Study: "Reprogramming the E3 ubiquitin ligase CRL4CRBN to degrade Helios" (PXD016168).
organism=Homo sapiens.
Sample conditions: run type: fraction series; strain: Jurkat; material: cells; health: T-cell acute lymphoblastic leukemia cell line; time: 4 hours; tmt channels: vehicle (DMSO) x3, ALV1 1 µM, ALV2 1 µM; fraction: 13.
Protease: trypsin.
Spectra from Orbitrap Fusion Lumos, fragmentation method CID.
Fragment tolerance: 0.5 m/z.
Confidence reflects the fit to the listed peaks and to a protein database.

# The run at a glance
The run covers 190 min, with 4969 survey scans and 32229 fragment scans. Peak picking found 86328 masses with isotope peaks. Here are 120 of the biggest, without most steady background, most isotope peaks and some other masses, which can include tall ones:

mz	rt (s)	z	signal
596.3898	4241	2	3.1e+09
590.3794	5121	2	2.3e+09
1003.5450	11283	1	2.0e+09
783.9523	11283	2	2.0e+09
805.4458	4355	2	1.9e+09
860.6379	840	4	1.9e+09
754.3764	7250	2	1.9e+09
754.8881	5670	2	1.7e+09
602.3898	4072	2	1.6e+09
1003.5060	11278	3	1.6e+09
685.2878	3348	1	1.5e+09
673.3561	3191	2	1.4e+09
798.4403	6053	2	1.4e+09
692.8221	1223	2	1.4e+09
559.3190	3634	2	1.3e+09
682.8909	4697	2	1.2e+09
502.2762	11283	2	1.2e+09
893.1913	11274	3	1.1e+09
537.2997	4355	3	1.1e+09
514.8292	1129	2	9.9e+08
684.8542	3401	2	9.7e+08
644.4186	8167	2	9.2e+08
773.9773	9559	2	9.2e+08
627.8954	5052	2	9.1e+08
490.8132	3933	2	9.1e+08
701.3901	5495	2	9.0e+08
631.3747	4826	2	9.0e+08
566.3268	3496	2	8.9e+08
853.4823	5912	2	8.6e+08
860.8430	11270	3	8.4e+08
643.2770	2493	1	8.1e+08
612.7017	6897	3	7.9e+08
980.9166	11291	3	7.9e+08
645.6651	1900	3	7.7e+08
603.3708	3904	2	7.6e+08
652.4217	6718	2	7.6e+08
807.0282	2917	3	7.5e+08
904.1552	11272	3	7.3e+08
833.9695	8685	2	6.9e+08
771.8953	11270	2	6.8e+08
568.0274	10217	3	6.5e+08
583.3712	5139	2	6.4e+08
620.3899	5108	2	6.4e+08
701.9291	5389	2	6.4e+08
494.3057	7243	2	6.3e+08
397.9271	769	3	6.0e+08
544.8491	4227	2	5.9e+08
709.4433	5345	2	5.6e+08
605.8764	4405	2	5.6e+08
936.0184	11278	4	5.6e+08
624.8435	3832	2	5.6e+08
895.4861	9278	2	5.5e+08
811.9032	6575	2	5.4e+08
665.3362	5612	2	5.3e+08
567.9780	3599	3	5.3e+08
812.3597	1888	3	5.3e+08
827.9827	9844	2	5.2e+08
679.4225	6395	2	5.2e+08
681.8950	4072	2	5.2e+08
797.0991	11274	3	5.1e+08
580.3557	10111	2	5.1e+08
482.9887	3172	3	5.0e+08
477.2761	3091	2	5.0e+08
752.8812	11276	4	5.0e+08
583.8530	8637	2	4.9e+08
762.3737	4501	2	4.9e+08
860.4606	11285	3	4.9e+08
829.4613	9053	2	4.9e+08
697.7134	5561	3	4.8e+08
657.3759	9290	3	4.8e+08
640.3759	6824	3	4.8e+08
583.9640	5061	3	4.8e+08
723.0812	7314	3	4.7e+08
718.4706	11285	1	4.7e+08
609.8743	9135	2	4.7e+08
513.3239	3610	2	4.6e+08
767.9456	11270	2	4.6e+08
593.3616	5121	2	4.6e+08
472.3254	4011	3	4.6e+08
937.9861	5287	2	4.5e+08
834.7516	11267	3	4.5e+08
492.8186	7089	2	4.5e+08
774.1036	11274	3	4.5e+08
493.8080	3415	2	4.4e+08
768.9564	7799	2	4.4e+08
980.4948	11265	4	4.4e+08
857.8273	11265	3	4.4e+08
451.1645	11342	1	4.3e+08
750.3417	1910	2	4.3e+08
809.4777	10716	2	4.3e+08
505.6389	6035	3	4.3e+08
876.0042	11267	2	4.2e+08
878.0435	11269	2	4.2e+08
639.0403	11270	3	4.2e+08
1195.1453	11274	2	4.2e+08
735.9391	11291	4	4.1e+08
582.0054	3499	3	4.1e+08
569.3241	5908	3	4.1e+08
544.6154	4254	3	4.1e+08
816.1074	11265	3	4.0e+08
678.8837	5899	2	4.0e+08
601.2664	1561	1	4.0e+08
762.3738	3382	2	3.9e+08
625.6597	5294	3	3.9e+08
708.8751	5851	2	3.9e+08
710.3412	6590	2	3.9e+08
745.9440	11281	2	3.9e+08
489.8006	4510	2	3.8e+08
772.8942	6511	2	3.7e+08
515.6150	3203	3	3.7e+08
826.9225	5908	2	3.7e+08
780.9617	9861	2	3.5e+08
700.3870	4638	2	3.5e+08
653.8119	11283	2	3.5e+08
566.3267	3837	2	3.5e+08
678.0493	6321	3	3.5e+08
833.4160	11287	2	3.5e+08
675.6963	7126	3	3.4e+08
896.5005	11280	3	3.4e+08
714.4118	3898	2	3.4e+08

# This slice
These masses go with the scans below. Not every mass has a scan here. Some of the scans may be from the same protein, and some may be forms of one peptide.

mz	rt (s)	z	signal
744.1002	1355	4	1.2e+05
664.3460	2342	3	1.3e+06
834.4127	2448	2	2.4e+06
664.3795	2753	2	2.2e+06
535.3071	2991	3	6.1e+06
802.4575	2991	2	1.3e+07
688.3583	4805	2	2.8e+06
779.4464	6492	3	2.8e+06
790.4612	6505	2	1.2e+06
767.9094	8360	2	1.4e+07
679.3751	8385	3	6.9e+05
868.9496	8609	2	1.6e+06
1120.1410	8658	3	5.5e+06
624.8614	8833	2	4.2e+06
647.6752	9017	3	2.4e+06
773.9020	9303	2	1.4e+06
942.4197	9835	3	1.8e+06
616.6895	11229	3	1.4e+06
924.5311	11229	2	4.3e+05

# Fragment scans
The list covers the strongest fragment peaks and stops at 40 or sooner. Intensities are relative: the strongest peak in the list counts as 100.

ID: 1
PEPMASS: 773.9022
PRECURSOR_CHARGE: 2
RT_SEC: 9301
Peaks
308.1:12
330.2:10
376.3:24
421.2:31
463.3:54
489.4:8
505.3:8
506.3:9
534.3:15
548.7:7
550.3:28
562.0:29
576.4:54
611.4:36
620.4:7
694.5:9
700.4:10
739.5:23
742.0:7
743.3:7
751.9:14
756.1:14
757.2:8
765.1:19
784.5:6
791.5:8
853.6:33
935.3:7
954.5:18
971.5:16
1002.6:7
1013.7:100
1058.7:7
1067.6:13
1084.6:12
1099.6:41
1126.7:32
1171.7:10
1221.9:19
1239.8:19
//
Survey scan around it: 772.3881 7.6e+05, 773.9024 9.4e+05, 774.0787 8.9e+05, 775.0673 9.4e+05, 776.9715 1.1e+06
Likeliest peptide: FC[Carbamidomethyl]LIC[Carbamidomethyl]NYLSK[TMT6plex], 99%
Peak identities: 376.3 y1 | 463.3 y2 | 576.4 y3 | 739.5 y4 | 853.6 y5 | 1013.7 y6 | 1126.7 y7 | 1239.8 y8 | 620.4 y8++ | 700.4 y9++ | 308.1 b2 | 421.2 b3 | 534.3 b4 | 694.5 b5 | 971.5 b7 | 1084.6 b8 | 1171.7 b9 | 611.4 y8-H2O++ | 791.5 b6-NH3 | 954.5 b7-NH3 | 1067.6 b8-NH3 | 506.3 a4 | 765.1 precursor-H2O++

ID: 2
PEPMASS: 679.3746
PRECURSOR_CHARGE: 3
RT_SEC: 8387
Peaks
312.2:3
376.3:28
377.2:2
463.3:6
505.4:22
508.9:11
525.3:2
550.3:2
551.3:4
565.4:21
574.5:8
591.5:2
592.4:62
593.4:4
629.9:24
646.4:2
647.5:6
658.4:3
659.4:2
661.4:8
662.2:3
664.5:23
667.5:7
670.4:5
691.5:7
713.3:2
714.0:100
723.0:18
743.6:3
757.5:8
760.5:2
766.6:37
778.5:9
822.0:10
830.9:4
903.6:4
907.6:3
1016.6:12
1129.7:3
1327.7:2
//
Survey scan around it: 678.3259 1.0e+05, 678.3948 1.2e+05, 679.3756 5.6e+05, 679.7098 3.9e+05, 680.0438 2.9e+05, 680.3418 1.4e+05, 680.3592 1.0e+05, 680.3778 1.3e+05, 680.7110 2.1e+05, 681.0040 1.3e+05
Likeliest peptide: [TMT6plex]-LSQNAC[Carbamidomethyl]ILESVSEK[TMT6plex], 99%
Peak identities: 376.3 y1 | 505.4 y2 | 592.4 y3 | 691.5 y4 | 778.5 y5 | 907.6 y6 | 647.5 y9++ | 743.6 b5 | 903.6 b6 | 1016.6 b7 | 508.9 b7++ | 1129.7 b8 | 565.4 b8++ | 629.9 b9++ | 723.0 b11++ | 766.6 b12++ | 830.9 b13++ | 574.5 y3-H2O | 760.5 y5-H2O | 1327.7 b10-H2O | 664.5 b10-H2O++ | 714.0 b11-H2O++ | 757.5 b12-H2O++ | 822.0 b13-H2O++ | 377.2 y1 isotope | 593.4 y3 isotope

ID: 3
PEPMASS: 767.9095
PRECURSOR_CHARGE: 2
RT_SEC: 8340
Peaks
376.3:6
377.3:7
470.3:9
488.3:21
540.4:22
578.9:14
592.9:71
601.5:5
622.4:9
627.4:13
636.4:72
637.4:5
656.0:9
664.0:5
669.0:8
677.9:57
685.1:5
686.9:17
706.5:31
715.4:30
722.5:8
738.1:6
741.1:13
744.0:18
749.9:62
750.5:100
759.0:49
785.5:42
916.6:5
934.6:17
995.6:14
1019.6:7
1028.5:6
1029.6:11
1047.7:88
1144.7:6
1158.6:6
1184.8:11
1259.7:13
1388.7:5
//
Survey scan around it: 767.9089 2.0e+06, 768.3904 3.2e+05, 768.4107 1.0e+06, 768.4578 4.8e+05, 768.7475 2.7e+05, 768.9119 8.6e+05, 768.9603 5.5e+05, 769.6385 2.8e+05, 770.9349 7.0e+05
Likeliest peptide: [TMT6plex]-FYPIPSLHSTGS, 99%
Peak identities: 488.3 y5 | 601.5 y6 | 785.5 y8 | 995.6 y10 | 1158.6 y11 | 377.3 b1 | 540.4 b2 | 637.4 b3 | 750.5 b4 | 934.6 b6 | 1047.7 b7 | 1184.8 b8 | 592.9 b8++ | 636.4 b9++ | 686.9 b10++ | 715.4 b11++ | 470.3 y5-H2O | 916.6 b6-H2O | 1029.6 b7-H2O | 627.4 b9-H2O++ | 722.5 a4 | 1019.6 a7 | 759.0 precursor-H2O++

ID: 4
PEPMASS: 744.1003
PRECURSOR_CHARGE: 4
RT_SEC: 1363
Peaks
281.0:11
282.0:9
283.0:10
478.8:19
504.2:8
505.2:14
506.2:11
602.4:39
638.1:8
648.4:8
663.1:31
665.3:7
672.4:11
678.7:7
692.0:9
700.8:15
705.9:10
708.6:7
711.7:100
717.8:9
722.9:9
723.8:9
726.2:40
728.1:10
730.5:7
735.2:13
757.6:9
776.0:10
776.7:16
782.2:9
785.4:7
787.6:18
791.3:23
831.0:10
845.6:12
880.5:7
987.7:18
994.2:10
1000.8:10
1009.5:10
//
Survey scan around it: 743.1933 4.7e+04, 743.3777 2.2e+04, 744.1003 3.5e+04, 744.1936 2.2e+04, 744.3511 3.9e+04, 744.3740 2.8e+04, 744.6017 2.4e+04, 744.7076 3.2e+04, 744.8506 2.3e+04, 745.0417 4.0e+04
Likeliest peptide: [TMT6plex]-RPSTAVDEEDEDSPSEC[Carbamidomethyl]HTPEK[TMT6plex], 99%
Peak identities: 505.2 y2 | 602.4 y3 | 700.8 y10++ | 880.5 y13++ | 1009.5 y15++ | 711.7 y16+++ | 478.8 b7++ | 665.3 b10++ | 787.6 b12++ | 831.0 b13++ | 987.7 b16++

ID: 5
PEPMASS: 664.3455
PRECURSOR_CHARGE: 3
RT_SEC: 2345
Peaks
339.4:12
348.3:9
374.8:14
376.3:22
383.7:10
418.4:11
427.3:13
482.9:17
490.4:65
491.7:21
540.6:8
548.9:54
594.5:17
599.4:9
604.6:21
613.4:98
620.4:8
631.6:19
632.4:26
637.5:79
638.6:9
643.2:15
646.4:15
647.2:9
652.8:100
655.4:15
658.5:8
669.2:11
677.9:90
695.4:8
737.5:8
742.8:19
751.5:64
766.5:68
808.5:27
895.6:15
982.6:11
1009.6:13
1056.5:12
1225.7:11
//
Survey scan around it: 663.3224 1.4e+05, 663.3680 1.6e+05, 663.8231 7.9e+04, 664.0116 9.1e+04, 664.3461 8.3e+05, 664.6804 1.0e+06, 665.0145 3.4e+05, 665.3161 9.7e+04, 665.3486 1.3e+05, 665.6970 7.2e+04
Likeliest peptide: [TMT6plex]-INHTASENEEFNK[TMT6plex], 99%
Peak identities: 376.3 y1 | 490.4 y2 | 637.5 y3 | 895.6 y5 | 1009.6 y6 | 594.5 b3 | 695.4 b4 | 348.3 b4++ | 427.3 b6++ | 982.6 b7 | 491.7 b7++ | 548.9 b8++ | 677.9 b10++ | 751.5 b11++ | 808.5 b12++ | 620.4 y3-NH3 | 418.4 b6-H2O++ | 482.9 b7-H2O++ | 383.7 b5++ or y4++ | 604.6 b9-H2O++ or y8-H2O++ | 613.4 y8++ or b9++ | 766.5 y4 or b5 | 1225.7 y8 or b9 | 658.5 precursor-H2O+++ | 638.6 y3 isotope

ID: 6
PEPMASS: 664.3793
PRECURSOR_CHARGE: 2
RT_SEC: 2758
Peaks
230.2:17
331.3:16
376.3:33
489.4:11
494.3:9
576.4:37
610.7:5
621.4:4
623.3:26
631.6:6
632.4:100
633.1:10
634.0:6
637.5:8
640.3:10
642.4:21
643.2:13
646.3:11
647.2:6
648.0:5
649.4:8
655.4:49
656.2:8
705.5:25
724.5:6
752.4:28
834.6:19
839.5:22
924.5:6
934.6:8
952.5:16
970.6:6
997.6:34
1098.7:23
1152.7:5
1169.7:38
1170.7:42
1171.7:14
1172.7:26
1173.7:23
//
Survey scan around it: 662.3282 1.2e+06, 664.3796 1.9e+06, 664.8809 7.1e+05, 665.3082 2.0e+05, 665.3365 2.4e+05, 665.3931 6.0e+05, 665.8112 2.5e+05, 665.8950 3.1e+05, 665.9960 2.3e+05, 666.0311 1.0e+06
Likeliest peptide: [TMT6plex]-TYEESIK[TMT6plex], 99%
Peak identities: 376.3 y1 | 489.4 y2 | 576.4 y3 | 705.5 y4 | 834.6 y5 | 997.6 y6 | 331.3 b1 | 494.3 b2 | 623.3 b3 | 752.4 b4 | 839.5 b5 | 952.5 b6 | 934.6 b6-H2O | 724.5 a4 | 924.5 a6 | 655.4 precursor-H2O++

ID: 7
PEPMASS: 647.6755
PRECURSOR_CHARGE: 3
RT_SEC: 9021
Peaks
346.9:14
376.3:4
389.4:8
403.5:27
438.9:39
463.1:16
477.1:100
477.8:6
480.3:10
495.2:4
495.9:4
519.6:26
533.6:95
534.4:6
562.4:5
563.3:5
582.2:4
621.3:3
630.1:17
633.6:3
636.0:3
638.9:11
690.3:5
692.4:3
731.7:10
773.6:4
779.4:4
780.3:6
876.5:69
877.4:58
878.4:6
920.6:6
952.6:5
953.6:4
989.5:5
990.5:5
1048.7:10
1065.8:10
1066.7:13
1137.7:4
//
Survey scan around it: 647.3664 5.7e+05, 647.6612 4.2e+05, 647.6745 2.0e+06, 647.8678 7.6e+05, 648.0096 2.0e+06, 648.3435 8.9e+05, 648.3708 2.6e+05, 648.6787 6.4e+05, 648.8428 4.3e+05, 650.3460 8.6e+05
Likeliest peptide: [TMT6plex]-LHPDIFLPSEIC[Carbamidomethyl]DR, 99%
Peak identities: 563.3 y4 | 779.4 y6 | 876.5 y7 | 438.9 y7++ | 989.5 y8 | 495.2 y8++ | 731.7 y12++ | 480.3 b2 | 403.5 b5++ | 952.6 b6 | 477.1 b6++ | 1065.8 b7 | 533.6 b7++ | 582.2 b8++ | 690.3 b10++ | 346.9 b4++ or y5++

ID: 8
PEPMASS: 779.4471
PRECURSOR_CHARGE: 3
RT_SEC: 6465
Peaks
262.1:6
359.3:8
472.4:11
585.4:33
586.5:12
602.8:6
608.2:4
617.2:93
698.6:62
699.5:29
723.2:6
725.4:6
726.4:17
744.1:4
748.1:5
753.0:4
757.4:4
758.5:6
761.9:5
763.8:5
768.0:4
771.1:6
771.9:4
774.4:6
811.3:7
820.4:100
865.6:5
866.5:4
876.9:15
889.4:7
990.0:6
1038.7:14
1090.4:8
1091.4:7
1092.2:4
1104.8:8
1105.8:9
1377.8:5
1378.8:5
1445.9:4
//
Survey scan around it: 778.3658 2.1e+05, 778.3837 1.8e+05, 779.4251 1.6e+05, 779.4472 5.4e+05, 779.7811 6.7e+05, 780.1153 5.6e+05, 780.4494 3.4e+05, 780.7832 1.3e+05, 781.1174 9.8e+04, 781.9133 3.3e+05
Likeliest peptide: [TMT6plex]-ELLLPPPDTK[TMT6plex]PGQTESR, 99%
Peak identities: 262.1 y2 | 774.4 y7 | 617.2 y9++ | 723.2 y11++ | 820.4 y13++ | 876.9 y14++ | 359.3 b1 | 472.4 b2 | 585.4 b3 | 698.6 b4 | 1104.8 b8 | 757.4 y7-NH3 | 586.5 b3 isotope | 699.5 b4 isotope

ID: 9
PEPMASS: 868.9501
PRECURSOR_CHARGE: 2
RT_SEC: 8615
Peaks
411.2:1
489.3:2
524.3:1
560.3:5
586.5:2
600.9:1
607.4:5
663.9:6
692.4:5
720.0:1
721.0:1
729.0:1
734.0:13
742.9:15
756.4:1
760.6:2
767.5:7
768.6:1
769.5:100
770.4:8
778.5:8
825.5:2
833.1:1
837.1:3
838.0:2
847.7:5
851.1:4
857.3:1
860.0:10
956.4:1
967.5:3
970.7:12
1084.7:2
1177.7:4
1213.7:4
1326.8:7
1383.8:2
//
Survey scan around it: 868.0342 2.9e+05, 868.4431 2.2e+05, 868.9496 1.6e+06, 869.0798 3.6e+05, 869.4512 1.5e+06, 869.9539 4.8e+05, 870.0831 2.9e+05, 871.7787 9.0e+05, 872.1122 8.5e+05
Likeliest peptide: [TMT6plex]-SGDAPLTVNELGTAY, 99%
Peak identities: 411.2 y4 | 524.3 y5 | 767.5 y7 | 967.5 y9 | 1177.7 y11 | 489.3 b3 | 560.3 b4 | 770.4 b6 | 970.7 b8 | 1084.7 b9 | 1213.7 b10 | 1326.8 b11 | 860.0 precursor-H2O++ | 768.6 y7 isotope

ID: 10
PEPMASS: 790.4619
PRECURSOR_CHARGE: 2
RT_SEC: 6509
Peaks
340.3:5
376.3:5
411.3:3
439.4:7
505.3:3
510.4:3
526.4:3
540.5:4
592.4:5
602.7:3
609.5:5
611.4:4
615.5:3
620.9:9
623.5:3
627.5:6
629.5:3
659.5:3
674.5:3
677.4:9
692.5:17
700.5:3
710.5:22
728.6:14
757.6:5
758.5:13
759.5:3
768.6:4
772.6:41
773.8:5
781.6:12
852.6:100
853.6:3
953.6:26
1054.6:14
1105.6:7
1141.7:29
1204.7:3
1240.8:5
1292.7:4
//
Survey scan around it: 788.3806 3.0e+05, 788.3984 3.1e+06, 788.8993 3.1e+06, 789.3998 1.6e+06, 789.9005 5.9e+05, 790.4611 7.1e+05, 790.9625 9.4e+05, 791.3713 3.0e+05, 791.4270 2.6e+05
Likeliest peptide: LLIVSTTPYSEK[TMT6plex], 99%
Peak identities: 376.3 y1 | 505.3 y2 | 592.4 y3 | 852.6 y5 | 953.6 y6 | 1054.6 y7 | 1141.7 y8 | 1240.8 y9 | 620.9 y9++ | 677.4 y10++ | 340.3 b3 | 439.4 b4 | 526.4 b5 | 627.5 b6 | 728.6 b7 | 1204.7 b11 | 609.5 b6-H2O | 710.5 b7-H2O | 411.3 a4 | 700.5 a7 | 781.6 precursor-H2O++ | 853.6 y5 isotope

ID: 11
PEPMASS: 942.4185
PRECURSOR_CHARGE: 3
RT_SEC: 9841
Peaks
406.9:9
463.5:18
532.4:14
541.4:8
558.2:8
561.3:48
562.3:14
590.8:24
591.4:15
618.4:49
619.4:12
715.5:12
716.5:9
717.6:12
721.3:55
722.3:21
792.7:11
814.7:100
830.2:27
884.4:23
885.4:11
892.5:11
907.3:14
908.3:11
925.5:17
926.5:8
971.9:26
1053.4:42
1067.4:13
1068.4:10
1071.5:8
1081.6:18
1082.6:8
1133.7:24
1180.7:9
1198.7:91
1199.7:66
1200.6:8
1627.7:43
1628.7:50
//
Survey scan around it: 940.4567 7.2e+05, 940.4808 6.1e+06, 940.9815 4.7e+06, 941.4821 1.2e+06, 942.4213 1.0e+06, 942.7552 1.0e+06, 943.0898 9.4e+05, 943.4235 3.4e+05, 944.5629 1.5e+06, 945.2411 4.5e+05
Likeliest peptide: [TMT6plex]-C[Carbamidomethyl]LDPPLSSVPSEDEWYC[Carbamidomethyl]PEC[Carbamidomethyl]R, 99%
Peak identities: 561.3 y4 | 721.3 y5 | 884.4 y6 | 1627.7 y12 | 814.7 y12++ | 907.3 y14++ | 618.4 b3 | 715.5 b4 | 406.9 b5++ | 925.5 b6 | 463.5 b6++ | 1198.7 b9 | 971.9 b15++ | 1053.4 b16++ | 1081.6 b8-H2O | 1180.7 b9-H2O | 562.3 y4 isotope | 619.4 b3 isotope | 885.4 y6 isotope | 926.5 b6 isotope | 1082.6 b8-H2O isotope | 1199.7 b9 isotope | 1628.7 y12 isotope

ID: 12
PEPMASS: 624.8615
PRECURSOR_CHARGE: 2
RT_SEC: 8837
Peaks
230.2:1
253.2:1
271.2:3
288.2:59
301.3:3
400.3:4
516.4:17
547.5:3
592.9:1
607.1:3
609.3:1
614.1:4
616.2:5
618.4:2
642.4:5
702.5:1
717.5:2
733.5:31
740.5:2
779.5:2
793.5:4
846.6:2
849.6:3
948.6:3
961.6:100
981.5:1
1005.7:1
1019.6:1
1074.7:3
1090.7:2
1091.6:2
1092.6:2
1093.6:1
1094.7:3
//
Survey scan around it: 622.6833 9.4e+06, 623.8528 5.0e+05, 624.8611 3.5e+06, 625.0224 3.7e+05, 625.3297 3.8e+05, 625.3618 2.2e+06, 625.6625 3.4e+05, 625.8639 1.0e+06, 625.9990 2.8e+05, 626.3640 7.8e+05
Likeliest peptide: [TMT6plex]-AVFADLDLR, 99%
Peak identities: 288.2 y2 | 516.4 y4 | 849.6 y7 | 948.6 y8 | 301.3 b1 | 400.3 b2 | 547.5 b3 | 618.4 b4 | 733.5 b5 | 846.6 b6 | 961.6 b7 | 1074.7 b8 | 271.2 y2-NH3

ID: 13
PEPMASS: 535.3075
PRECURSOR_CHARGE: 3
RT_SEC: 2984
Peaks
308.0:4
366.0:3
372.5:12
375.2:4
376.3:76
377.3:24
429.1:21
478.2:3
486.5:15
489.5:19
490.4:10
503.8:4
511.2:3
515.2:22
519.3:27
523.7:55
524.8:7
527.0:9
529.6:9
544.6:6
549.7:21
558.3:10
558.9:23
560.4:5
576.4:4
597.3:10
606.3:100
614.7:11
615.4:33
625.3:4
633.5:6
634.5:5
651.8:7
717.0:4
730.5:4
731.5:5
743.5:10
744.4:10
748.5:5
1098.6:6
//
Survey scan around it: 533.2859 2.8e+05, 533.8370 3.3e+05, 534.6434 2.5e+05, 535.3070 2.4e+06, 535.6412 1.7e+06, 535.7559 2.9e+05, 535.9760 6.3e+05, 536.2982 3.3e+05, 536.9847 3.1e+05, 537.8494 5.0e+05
Likeliest peptide: [TMT6plex]-QQQELDGSLK[TMT6plex], 99%
Peak identities: 376.3 y1 | 489.5 y2 | 576.4 y3 | 633.5 y4 | 748.5 y5 | 743.5 b4 | 372.5 b4++ | 429.1 b5++ | 486.5 b6++ | 515.2 b7++ | 558.3 b8++ | 730.5 y5-H2O | 731.5 y5-NH3 | 597.3 b3-NH3 | 1098.6 b8-NH3 | 606.3 b9-H2O++ | 529.6 precursor-H2O+++ | 377.3 y1 isotope

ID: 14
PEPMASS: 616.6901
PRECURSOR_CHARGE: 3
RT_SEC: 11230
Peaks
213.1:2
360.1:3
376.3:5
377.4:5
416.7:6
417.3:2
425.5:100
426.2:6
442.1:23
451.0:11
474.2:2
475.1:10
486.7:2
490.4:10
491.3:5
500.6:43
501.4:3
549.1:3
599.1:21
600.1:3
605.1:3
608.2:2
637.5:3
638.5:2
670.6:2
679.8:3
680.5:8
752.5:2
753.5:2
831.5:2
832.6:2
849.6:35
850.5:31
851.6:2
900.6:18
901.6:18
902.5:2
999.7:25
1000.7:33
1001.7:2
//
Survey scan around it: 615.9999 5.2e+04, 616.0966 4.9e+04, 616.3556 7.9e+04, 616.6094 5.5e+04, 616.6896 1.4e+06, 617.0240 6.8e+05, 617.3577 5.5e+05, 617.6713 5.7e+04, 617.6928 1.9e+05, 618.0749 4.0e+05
Likeliest peptide: [TMT6plex]-LVDITEVPDFNK[TMT6plex], 99%
Peak identities: 376.3 y1 | 490.4 y2 | 752.5 y4 | 849.6 y5 | 425.5 y5++ | 475.1 y6++ | 670.6 b4 | 900.6 b6 | 451.0 b6++ | 999.7 b7 | 500.6 b7++ | 549.1 b8++ | 679.8 b10++ | 442.1 b6-H2O++

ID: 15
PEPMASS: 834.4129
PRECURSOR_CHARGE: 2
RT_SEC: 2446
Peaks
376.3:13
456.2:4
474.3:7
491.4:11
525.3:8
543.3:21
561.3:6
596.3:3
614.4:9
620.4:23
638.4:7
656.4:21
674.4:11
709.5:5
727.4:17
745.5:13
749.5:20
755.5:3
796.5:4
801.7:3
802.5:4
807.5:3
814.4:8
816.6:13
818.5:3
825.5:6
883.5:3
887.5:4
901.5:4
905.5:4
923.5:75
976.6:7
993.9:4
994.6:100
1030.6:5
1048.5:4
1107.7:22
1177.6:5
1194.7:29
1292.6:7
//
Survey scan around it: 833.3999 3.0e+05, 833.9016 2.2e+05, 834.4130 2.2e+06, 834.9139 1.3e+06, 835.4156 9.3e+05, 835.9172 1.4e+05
Likeliest peptide: ASSDLSIASSEEDK[TMT6plex], 99%
Peak identities: 376.3 y1 | 491.4 y2 | 620.4 y3 | 749.5 y4 | 923.5 y6 | 994.6 y7 | 1107.7 y8 | 1194.7 y9 | 755.5 y12++ | 561.3 b6 | 674.4 b7 | 745.5 b8 | 1048.5 b11 | 1177.6 b12 | 1292.6 b13 | 818.5 y5-H2O | 905.5 y6-H2O | 976.6 y7-H2O | 456.2 b5-H2O | 543.3 b6-H2O | 656.4 b7-H2O | 727.4 b8-H2O | 814.4 b9-H2O | 901.5 b10-H2O | 1030.6 b11-H2O | 825.5 precursor-H2O++

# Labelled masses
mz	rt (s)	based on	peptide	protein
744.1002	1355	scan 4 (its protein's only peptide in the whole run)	[TMT6plex]-RPSTAVDEEDEDSPSEC[Carbamidomethyl]HTPEK[TMT6plex]	AREL1 (rests on one peptide)
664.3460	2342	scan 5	[TMT6plex]-INHTASENEEFNK[TMT6plex]	SENP6
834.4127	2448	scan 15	ASSDLSIASSEEDK[TMT6plex]	SLK
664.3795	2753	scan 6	[TMT6plex]-TYEESIK[TMT6plex]	SENP6
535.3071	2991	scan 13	[TMT6plex]-QQQELDGSLK[TMT6plex]	SLK
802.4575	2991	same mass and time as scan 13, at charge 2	[TMT6plex]-QQQELDGSLK[TMT6plex]	SLK
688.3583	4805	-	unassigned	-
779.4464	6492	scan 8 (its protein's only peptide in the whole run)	[TMT6plex]-ELLLPPPDTK[TMT6plex]PGQTESR	FBXL19 (rests on one peptide)
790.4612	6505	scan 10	LLIVSTTPYSEK[TMT6plex]	RUVBL2
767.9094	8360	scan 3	[TMT6plex]-FYPIPSLHSTGS	SLK
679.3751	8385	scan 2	[TMT6plex]-LSQNAC[Carbamidomethyl]ILESVSEK[TMT6plex]	SLK
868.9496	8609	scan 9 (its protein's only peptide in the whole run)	[TMT6plex]-SGDAPLTVNELGTAY	SFXN1 (rests on one peptide)
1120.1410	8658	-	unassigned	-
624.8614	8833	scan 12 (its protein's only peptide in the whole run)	[TMT6plex]-AVFADLDLR	RPP30 (rests on one peptide)
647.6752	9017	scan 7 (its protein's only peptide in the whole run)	[TMT6plex]-LHPDIFLPSEIC[Carbamidomethyl]DR	ZER1 (rests on one peptide)
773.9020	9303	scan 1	FC[Carbamidomethyl]LIC[Carbamidomethyl]NYLSK[TMT6plex]	RFC5
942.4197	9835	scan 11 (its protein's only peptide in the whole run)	[TMT6plex]-C[Carbamidomethyl]LDPPLSSVPSEDEWYC[Carbamidomethyl]PEC[Carbamidomethyl]R	UHRF1 (rests on one peptide)
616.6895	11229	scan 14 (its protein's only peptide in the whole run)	[TMT6plex]-LVDITEVPDFNK[TMT6plex]	TXNL4A (rests on one peptide)
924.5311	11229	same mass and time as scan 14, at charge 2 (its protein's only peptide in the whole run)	[TMT6plex]-LVDITEVPDFNK[TMT6plex]	TXNL4A (rests on one peptide)

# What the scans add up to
- Scans 2, 3, 13 and 15: 4 peptides of STE20-like serine/threonine-protein kinase (SLK, Q9H2G2). These scans cover residues 339-366, 967-976 and 1224-1235 of its 1235 residues.
- Scans 5 and 6: 2 peptides of Sentrin-specific protease 6 (SENP6, Q9GZR1). These scans cover residues 598-604 and 864-876 of its 1112 residues.